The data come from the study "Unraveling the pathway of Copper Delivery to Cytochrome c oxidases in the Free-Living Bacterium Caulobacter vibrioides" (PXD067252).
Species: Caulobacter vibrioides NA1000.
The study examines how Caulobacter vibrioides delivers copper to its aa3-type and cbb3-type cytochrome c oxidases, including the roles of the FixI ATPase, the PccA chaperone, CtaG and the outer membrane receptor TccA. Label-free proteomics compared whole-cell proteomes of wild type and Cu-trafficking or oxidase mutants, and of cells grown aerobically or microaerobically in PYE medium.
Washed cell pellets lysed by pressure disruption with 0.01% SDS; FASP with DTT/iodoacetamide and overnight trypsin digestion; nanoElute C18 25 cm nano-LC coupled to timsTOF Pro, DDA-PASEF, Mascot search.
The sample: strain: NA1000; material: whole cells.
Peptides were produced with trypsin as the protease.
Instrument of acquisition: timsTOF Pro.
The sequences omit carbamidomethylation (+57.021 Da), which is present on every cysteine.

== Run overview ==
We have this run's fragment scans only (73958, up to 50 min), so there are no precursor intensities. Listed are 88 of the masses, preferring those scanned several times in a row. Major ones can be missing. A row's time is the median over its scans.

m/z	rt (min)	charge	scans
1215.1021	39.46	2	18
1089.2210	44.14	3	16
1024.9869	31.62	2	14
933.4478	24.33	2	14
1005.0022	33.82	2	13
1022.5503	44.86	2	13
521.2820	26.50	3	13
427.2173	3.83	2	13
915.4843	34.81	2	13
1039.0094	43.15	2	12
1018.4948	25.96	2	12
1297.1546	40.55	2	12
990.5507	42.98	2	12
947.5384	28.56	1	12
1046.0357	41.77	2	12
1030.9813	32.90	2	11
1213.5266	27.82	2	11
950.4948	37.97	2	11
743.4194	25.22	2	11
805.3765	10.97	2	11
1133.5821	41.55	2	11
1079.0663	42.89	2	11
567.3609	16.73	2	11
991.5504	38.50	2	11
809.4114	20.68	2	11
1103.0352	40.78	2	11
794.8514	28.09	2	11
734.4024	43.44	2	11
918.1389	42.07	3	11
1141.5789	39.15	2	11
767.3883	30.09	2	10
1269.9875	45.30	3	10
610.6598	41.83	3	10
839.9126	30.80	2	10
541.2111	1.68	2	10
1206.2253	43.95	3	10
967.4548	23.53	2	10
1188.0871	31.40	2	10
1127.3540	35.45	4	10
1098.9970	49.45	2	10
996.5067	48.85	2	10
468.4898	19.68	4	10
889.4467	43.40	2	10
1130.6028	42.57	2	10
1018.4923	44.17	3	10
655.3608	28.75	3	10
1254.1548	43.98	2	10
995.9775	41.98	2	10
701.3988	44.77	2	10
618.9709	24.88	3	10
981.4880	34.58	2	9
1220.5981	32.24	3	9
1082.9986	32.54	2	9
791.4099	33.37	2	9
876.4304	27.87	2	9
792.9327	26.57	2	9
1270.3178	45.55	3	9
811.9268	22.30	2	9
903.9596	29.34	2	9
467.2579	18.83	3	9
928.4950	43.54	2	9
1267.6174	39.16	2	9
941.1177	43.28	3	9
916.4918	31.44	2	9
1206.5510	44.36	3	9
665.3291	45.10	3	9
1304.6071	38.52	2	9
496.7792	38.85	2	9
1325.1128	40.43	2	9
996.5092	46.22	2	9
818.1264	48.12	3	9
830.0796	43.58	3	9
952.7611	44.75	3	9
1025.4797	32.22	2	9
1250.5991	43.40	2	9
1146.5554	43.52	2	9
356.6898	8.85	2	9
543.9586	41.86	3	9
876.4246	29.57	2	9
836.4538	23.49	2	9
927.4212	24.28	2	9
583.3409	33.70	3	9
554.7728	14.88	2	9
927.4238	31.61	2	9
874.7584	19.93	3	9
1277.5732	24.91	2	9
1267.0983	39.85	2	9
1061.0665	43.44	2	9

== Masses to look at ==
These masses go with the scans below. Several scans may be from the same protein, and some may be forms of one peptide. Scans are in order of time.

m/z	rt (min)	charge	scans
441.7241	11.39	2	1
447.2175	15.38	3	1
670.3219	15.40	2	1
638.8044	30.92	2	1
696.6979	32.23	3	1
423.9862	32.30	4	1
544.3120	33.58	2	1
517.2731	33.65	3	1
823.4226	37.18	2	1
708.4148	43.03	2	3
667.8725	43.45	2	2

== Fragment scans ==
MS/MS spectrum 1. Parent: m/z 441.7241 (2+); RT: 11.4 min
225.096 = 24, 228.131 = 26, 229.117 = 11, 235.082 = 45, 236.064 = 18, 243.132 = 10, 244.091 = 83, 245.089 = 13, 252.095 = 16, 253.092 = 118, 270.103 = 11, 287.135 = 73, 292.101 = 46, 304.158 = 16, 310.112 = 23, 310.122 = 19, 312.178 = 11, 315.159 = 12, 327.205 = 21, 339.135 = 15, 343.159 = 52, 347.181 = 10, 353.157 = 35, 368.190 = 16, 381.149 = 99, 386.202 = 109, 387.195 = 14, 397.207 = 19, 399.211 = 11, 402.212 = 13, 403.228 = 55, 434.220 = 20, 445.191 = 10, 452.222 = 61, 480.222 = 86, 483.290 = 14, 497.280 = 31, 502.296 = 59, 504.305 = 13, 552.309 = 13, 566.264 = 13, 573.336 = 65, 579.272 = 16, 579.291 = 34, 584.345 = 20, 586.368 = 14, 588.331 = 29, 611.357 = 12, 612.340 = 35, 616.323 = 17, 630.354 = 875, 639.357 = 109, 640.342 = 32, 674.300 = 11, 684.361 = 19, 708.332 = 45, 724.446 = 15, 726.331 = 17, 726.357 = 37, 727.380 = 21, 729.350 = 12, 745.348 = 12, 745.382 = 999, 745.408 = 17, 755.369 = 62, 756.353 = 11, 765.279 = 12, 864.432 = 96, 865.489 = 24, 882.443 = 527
Assignment: HDGAVVER
P(correct): 99%
Protein: Putative 8-amino-7-oxononanoate synthase (bioF, B8GVE2)
Fragment annotation: 225.096: a2; 229.117: int(VE); 235.082: b2-H2O; 244.091: int(DGA); 253.092: b2; 287.135: y2-NH3; 292.101: b3-H2O; 304.158: y2; 310.112: b3; 343.159: int(DGAV); 353.157: a4; 381.149: b4; 386.202: y3-NH3; 403.228: y3; 452.222: a5; 480.222: b5; 502.296: y4; 573.336: y5; 579.291: b6; 612.340: y6-H2O; 630.354: y6; 708.332: b7; 727.380: y7-H2O; 745.382: y7; 882.443: precursor

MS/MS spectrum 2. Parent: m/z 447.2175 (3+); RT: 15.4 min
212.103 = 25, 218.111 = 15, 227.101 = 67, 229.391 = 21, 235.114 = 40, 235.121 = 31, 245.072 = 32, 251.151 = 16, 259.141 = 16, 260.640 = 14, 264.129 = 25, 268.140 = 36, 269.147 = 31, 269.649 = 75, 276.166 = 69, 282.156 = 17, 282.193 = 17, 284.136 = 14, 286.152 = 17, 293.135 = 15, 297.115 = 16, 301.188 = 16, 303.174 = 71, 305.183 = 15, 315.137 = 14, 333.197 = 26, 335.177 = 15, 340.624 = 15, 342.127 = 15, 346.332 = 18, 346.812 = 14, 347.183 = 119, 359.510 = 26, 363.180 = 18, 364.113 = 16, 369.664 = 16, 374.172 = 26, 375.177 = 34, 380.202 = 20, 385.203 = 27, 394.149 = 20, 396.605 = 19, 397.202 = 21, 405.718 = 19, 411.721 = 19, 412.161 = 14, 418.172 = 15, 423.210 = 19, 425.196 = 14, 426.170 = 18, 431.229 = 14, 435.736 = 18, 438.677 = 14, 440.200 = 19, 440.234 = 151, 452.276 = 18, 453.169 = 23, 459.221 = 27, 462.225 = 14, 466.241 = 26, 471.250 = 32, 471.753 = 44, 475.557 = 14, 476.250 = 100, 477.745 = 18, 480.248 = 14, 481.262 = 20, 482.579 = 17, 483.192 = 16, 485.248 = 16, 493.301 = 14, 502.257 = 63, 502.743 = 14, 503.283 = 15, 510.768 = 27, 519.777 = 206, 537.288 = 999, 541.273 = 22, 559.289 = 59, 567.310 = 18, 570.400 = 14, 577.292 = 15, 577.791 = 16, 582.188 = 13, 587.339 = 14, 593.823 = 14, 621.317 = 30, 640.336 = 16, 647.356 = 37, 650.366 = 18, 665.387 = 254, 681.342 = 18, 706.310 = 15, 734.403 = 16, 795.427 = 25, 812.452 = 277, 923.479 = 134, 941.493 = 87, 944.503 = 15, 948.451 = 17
Assignment: GEDPEFKPHGAR
P(correct): 99%
Protein: histidine kinase (CCNA_03027, A0A0H3CDR0)
Fragment annotation: 227.101: int(PE); 235.121: int(PH); 260.640: y5-NH3++; 269.147: y5++; 286.152: y3-NH3; 303.174: y3; 333.197: y6++; 342.127: int(EDP); 363.180: int(PHGA); 374.172: int(PEF); 423.210: y4-NH3; 440.234: y4; 471.250: y8++; 510.768: y9-H2O++; 519.777: y9++; 537.288: y5; 577.292: y10++; 577.791: y10++ isotope; 665.387: y6; 795.427: y7-NH3; 812.452: y7; 923.479: y8-H2O; 941.493: y8

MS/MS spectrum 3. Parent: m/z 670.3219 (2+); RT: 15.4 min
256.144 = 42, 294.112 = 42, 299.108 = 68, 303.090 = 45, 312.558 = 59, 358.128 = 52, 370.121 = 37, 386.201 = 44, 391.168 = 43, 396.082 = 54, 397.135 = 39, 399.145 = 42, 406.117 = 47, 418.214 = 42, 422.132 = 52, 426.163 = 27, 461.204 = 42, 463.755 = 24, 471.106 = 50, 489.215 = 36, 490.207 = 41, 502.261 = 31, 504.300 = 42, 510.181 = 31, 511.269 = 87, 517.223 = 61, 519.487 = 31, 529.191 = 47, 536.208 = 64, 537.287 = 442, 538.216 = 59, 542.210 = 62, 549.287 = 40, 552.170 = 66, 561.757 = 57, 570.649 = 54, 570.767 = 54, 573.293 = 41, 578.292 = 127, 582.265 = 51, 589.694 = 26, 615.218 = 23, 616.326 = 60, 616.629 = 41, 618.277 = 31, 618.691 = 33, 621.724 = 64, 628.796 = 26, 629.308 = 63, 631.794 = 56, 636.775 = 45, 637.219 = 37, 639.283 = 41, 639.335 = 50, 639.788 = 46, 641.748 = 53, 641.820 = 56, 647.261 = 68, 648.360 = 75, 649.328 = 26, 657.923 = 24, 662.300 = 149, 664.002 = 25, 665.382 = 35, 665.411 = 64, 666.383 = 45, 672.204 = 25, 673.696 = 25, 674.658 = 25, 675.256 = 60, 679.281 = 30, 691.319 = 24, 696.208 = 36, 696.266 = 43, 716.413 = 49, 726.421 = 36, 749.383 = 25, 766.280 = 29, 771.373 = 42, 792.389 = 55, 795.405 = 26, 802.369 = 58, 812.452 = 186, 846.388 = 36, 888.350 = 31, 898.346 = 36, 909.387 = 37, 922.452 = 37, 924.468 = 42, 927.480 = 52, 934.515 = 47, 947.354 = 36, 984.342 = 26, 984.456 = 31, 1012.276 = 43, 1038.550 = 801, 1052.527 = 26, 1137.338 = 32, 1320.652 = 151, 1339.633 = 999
The same neutral mass as scan 2, at another charge and at about the same time. Recurring here: that scan's y5, y6 and y7.
Assignment: GEDPEFKPHGAR
P(correct): 99%
Protein: histidine kinase (CCNA_03027, A0A0H3CDR0)
Fragment annotation: 399.145: b4; 502.261: int(PEFK); 510.181: b5-H2O; 511.269: y9-NH3++; 537.287: y5; 641.820: y11++; 647.261: a6; 648.360: y6-NH3; 665.382: y6; 675.256: b6; 812.452: y7; 924.468: y8-NH3; 1038.550: y9; 1339.633: precursor

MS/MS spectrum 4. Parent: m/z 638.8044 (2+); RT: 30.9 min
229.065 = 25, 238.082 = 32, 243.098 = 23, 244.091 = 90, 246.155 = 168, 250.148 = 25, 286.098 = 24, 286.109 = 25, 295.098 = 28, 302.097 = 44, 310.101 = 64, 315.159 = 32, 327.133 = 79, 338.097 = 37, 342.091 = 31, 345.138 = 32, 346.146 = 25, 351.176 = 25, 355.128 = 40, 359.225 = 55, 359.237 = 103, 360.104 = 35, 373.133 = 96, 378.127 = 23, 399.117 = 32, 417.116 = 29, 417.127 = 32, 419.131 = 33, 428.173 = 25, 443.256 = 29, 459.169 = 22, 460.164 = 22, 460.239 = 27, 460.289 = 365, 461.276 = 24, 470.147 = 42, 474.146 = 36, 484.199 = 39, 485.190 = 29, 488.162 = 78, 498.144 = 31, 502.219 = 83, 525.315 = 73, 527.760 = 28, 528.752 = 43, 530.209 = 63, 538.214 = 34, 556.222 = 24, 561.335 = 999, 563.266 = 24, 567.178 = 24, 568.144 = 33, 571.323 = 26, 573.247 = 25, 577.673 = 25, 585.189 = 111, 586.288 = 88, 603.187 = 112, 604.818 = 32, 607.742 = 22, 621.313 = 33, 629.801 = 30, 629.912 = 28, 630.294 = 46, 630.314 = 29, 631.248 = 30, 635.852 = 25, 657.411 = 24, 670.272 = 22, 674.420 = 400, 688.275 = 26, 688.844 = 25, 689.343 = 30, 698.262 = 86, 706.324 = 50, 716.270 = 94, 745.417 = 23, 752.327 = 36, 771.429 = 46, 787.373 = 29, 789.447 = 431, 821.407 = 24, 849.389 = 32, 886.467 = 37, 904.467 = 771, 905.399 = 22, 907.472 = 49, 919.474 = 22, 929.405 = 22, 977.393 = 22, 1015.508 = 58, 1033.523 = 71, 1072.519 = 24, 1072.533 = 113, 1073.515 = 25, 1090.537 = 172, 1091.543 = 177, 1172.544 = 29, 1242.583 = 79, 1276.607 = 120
Assignment: DAGEDDLTTLAR
P(correct): 99%
Protein: Phosphohydrolase, MutT/nudix family (CCNA_01408, A0A0H3C7V2)
Fragment annotation: 244.091: b3; 246.155: y2; 302.097: int(GED); 342.091: int(EDD-H2O); 345.138: a4; 355.128: b4-H2O; 359.237: y3; 360.104: int(EDD); 373.133: b4; 417.127: int(GEDD); 443.256: y4-NH3; 460.164: a5; 460.289: y4; 470.147: b5-H2O; 488.162: b5; 561.335: y5; 585.189: b6-H2O; 603.187: b6; 629.801: precursor-H2O++; 630.294: precursor-NH3++; 674.420: y6; 688.275: a7; 698.262: b7-H2O; 716.270: b7; 771.429: y7-H2O; 789.447: y7; 886.467: y8-H2O; 904.467: y8; 1015.508: y9-H2O; 1033.523: y9; 1072.533: y10-H2O; 1073.515: y10-NH3; 1090.537: y10; 1091.543: y10 isotope

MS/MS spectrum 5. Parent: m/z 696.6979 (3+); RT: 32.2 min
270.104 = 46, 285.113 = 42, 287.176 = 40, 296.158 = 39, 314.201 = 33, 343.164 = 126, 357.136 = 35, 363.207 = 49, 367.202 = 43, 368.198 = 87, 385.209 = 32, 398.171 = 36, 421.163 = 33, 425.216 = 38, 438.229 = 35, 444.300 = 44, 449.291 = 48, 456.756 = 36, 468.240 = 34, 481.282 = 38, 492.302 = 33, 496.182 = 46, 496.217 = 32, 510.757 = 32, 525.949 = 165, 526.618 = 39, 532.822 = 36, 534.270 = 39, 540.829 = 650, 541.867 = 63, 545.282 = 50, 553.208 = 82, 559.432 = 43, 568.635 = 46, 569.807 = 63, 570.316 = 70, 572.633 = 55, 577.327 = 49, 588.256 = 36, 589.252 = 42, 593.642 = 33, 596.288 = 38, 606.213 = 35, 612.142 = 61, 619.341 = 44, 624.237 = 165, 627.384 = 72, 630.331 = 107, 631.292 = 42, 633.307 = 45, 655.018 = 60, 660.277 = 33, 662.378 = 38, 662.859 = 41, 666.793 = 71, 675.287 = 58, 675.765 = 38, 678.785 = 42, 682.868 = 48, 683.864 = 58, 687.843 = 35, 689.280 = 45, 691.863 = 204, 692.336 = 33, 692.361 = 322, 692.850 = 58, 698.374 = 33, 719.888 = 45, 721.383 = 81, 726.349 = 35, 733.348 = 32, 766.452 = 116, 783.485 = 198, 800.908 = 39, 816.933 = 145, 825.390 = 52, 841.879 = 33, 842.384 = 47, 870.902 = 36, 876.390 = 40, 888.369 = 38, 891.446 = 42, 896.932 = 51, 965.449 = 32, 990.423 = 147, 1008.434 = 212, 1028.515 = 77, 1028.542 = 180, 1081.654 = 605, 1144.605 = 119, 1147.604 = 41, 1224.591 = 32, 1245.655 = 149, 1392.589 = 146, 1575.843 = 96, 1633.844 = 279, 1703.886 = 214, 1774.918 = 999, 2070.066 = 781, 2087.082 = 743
Assignment: EAIAAGHDQDPSIPLELRR
P(correct): 99%
Protein: DUF924 domain-containing protein (CCNA_02206, A0A0H3CA39)
Fragment annotation: 287.176: y4++; 296.158: b3-H2O; 367.202: b4-H2O; 385.209: b4; 438.229: b5-H2O; 444.300: y3; 492.302: y8++; 496.182: int(HDQD); 496.217: b10-NH3++; 540.829: y9++; 588.256: b12-NH3++; 662.378: y11++; 719.888: y12++; 766.452: y6-NH3; 783.485: y6; 816.933: y14++; 876.390: b9-NH3; 990.423: b10-H2O; 1008.434: b10; 1575.843: y13; 1703.886: y15; 1774.918: y16

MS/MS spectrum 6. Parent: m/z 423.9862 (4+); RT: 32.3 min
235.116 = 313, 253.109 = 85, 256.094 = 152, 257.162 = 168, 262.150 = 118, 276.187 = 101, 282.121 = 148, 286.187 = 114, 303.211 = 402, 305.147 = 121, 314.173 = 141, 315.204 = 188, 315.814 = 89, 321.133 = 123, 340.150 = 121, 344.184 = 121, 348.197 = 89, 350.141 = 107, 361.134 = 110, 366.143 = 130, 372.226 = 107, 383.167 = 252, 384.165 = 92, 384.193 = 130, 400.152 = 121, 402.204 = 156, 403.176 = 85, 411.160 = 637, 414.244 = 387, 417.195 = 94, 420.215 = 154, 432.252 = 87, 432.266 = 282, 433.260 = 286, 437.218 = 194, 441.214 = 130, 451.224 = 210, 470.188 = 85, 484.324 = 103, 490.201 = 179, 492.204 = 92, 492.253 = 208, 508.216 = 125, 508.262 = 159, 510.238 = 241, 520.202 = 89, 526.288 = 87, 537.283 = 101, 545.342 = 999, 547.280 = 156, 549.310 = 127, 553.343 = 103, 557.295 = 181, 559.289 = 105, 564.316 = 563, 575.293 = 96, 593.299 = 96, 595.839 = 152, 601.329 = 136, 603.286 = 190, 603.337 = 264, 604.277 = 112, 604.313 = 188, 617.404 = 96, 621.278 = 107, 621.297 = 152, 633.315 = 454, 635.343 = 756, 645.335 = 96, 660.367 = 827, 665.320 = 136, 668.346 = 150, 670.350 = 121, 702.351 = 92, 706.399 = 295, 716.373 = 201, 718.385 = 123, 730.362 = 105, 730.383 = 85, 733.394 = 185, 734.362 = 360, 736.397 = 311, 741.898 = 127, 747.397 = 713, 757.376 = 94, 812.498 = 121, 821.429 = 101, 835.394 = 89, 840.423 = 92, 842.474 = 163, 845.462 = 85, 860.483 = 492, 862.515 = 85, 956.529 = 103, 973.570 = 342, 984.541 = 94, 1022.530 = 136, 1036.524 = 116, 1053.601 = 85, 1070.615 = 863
Assignment: LVTGDHPLLSDLEKR
P(correct): 99%
Protein: Putative 8-amino-7-oxononanoate synthase (bioF, B8GVE2)
Fragment annotation: 286.187: y2-NH3; 303.211: y2; 411.160: int(TGDH); 414.244: y3-H2O; 432.252: y3; 526.288: int(PLLSD); 545.342: y4; 595.839: y10-NH3++; 660.367: y5; 702.351: b7-H2O; 730.383: y6-NH3; 747.397: y6; 842.474: y7-H2O; 860.483: y7; 956.529: y8-NH3; 973.570: y8; 1053.601: y9-NH3; 1070.615: y9

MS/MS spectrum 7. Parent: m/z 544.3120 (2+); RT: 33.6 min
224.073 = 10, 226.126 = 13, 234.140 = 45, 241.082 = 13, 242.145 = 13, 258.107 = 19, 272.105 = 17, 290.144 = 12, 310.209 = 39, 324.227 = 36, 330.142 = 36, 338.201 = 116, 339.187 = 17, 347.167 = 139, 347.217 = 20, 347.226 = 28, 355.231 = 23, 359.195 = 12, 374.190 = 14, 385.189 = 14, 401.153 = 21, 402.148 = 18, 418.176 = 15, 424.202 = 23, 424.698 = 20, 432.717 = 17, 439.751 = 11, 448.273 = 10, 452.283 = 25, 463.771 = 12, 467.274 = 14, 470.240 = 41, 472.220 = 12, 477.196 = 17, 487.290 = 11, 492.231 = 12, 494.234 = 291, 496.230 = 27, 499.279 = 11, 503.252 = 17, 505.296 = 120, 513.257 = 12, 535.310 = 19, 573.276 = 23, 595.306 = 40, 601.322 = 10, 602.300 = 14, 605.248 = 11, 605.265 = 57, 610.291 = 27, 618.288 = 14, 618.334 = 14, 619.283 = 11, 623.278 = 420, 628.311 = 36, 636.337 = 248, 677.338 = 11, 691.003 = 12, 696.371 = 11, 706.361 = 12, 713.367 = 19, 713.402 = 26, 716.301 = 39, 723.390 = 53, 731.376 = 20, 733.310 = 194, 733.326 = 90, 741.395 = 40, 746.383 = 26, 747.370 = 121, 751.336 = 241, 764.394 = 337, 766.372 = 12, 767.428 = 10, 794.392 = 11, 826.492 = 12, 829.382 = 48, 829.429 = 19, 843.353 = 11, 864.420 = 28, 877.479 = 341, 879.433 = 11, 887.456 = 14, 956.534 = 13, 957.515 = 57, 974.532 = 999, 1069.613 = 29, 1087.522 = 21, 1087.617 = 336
Assignment: IPLQMGTLSK
P(correct): 99%
Protein: Putative 8-amino-7-oxononanoate synthase (bioF, B8GVE2)
Fragment annotation: 234.140: y2; 324.227: b3; 347.226: y3; 374.190: y7-NH3++; 418.176: int(QMGT); 448.273: y4; 452.283: b4; 470.240: int(PLQM); 487.290: y5-H2O; 505.296: y5; 535.310: precursor-H2O++; 618.334: y6-H2O; 628.311: int(PLQMGT); 636.337: y6; 713.402: a7; 723.390: b7-H2O; 741.395: b7; 746.383: y7-H2O; 747.370: y7-NH3; 764.394: y7; 877.479: y8; 957.515: y9-NH3; 974.532: y9; 1087.617: precursor

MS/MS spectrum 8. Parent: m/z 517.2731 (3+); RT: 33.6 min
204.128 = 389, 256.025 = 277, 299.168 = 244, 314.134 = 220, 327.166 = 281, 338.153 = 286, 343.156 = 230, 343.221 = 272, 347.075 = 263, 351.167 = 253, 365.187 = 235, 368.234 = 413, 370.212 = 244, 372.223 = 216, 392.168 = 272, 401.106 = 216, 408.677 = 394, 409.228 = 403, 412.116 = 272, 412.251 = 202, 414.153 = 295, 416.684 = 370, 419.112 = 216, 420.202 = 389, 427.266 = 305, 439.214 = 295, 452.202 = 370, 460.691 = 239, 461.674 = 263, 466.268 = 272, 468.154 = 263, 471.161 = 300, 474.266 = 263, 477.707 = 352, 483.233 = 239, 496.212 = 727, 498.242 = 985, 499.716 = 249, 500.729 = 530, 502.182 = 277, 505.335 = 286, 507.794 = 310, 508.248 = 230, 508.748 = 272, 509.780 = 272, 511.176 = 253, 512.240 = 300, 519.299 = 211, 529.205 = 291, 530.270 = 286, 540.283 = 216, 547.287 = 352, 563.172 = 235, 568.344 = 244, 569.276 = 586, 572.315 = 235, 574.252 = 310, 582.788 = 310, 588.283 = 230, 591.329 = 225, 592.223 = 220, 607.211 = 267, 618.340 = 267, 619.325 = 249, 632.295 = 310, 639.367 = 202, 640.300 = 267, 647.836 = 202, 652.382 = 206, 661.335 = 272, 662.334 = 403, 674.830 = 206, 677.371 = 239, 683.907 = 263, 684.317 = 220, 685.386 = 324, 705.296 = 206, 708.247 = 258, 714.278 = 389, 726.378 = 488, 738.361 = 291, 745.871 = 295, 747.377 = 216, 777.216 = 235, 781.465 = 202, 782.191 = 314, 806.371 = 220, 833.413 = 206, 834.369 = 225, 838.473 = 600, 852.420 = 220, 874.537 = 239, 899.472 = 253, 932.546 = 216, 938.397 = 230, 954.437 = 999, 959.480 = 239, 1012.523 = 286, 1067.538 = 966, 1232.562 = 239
Assignment: ALANLIDNGVAHADR
P(correct): 99%
Protein: histidine kinase (CCNA_03027, A0A0H3CDR0)
Fragment annotation: 370.212: b4; 420.202: y8++; 466.268: b5-NH3; 498.242: y4; 569.276: y5; 647.836: y12++; 674.830: y13-NH3++; 954.437: y9; 1067.538: y10

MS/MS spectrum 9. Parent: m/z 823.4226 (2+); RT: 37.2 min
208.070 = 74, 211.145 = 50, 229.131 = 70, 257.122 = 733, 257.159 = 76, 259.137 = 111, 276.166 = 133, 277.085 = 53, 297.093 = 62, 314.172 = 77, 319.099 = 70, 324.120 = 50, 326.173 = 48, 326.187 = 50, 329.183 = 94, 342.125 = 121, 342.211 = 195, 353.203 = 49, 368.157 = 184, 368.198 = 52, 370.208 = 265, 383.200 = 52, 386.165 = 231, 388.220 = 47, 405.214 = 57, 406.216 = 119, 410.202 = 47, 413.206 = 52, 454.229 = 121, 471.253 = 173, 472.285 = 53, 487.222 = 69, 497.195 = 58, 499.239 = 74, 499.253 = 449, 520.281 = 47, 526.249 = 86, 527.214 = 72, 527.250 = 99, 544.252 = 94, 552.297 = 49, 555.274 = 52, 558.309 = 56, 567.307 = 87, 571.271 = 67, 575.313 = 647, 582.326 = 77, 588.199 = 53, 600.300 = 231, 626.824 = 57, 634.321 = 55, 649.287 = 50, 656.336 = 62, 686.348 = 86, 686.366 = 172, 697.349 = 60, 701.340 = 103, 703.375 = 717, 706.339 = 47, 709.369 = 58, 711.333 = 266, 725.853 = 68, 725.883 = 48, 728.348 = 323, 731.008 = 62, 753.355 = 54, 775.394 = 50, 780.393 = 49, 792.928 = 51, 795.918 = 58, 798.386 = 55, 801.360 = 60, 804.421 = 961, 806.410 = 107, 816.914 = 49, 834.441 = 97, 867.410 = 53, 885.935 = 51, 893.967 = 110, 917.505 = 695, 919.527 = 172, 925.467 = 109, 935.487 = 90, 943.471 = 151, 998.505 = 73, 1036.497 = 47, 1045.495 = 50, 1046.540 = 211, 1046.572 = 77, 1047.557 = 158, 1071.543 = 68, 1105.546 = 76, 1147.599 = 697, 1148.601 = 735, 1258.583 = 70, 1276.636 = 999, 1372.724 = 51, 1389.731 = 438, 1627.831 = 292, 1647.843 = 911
Assignment: GGAAIETEITQGLETR
P(correct): 99%
Protein: histidine kinase (CCNA_03027, A0A0H3CDR0)
Fragment annotation: 229.131: a4; 257.122: b4; 259.137: y2-NH3; 276.166: y2; 314.172: int(AIE); 342.211: a5; 370.208: b5; 405.214: y3; 471.253: a6; 499.253: b6; 575.313: y5; 600.300: b7; 686.348: y6-NH3; 686.366: y12-H2O++; 703.375: y6; 711.333: b8-H2O; 804.421: y7; 917.505: y8; 925.467: b10-H2O; 943.471: b10; 1046.540: y9; 1071.543: b11; 1147.599: y10; 1148.601: y10 isotope; 1276.636: y11; 1389.731: y12

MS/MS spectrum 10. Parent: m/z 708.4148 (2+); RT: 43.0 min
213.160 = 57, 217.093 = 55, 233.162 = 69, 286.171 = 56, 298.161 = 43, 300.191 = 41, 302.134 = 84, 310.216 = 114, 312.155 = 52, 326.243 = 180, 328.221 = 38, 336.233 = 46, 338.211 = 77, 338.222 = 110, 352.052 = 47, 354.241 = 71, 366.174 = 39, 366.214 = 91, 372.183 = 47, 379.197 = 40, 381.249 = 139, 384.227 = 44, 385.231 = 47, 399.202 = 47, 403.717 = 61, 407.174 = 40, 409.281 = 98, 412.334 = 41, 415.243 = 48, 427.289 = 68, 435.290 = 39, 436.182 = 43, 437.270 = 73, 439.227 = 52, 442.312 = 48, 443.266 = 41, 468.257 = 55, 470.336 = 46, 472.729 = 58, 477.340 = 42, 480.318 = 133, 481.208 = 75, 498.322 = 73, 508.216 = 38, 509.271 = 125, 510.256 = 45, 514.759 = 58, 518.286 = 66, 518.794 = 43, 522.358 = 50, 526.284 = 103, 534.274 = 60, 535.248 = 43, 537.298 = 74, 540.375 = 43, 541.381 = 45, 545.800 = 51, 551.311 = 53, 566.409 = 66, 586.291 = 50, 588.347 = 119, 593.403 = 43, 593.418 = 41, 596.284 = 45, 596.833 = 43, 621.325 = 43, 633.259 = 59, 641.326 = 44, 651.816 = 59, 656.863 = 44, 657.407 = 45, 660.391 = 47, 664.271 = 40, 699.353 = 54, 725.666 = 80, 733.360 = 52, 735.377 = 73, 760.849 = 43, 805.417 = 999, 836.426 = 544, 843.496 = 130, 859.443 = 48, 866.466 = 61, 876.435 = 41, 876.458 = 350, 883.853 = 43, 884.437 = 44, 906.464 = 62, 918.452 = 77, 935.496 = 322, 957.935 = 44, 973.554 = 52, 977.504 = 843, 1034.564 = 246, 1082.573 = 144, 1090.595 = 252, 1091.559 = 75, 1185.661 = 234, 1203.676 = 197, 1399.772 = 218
Assignment: LVLLTAPDFATVR
P(correct): 90%
Protein: Nucleoside/nucleotide kinase (CCNA_03004, A0A0H3CC04)
Fragment annotation: 213.160: b2; 326.243: b3; 328.221: int(LLT); 427.289: int(VLLT); 540.375: b5; 545.800: y10++; 593.403: b6-H2O; 805.417: y7; 876.458: y8; 977.504: y9; 1090.595: y10; 1185.661: y11-H2O; 1203.676: y11

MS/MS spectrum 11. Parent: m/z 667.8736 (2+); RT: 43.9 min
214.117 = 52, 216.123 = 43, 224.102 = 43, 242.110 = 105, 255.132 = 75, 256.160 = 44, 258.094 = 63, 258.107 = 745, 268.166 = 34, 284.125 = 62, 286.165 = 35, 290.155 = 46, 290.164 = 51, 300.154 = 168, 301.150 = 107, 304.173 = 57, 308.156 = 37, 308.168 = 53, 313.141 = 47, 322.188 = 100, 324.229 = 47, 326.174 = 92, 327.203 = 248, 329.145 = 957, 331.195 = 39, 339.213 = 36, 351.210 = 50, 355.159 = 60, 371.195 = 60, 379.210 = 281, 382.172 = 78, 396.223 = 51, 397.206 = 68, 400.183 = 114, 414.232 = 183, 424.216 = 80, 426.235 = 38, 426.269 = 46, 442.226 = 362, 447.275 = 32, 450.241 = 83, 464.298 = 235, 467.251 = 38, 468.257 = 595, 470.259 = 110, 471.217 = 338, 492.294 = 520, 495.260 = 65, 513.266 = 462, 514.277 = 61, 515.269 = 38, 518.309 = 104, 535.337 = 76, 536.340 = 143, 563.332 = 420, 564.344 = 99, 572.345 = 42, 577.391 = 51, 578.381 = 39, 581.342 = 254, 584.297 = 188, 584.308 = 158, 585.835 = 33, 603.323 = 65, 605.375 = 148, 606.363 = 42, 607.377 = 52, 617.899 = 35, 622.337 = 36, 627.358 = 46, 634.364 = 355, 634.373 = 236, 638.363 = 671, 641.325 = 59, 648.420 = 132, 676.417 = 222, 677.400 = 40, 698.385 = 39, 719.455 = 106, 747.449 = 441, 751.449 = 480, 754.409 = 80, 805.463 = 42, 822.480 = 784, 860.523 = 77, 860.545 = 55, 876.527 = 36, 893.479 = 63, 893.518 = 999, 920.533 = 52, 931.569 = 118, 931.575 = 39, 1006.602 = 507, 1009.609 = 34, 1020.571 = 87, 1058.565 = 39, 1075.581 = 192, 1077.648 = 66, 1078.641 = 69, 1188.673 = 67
Assignment: AEGALSLSIAFQK
P(correct): 65%
Protein: histidine kinase (CCNA_03027, A0A0H3CDR0), if the peptide is right
Fragment annotation: 258.107: b3; 301.150: a4; 329.145: b4; 371.195: int(EGAL); 424.216: b5-H2O; 442.226: b5; 606.363: y5; 893.518: y8; 1006.602: y9; 1077.648: y10

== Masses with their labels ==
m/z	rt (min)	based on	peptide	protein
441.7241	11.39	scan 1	HDGAVVER	bioF
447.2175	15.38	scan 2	GEDPEFKPHGAR	histidine kinase (A0A0H3CDR0)
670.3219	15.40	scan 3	GEDPEFKPHGAR	histidine kinase (A0A0H3CDR0)
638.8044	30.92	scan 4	DAGEDDLTTLAR	Phosphohydrolase, MutT/nudix family (A0A0H3C7V2)
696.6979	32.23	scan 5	EAIAAGHDQDPSIPLELRR	DUF924 domain-containing protein (A0A0H3CA39)
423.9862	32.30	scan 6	LVTGDHPLLSDLEKR	bioF
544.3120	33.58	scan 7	IPLQMGTLSK	bioF
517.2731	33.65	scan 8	ALANLIDNGVAHADR	histidine kinase (A0A0H3CDR0)
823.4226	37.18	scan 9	GGAAIETEITQGLETR	histidine kinase (A0A0H3CDR0)
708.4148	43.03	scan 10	LVLLTAPDFATVR	Nucleoside/nucleotide kinase (A0A0H3CC04)
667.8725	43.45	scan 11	AEGALSLSIAFQK (uncertain)	histidine kinase (A0A0H3CDR0), if the peptide is right

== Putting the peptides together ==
- Scans 1, 6 and 7: 3 peptides of Putative 8-amino-7-oxononanoate synthase (bioF, B8GVE2). These scans cover residues 30-37, 79-93 and 230-239 of its 384 residues.
- Scans 2, 3, 8 and 9: 3 peptides of histidine kinase (CCNA_03027, A0A0H3CDR0). These scans cover residues 208-219, 321-336 and 345-359 of its 445 residues. Scan 11 may belong here too.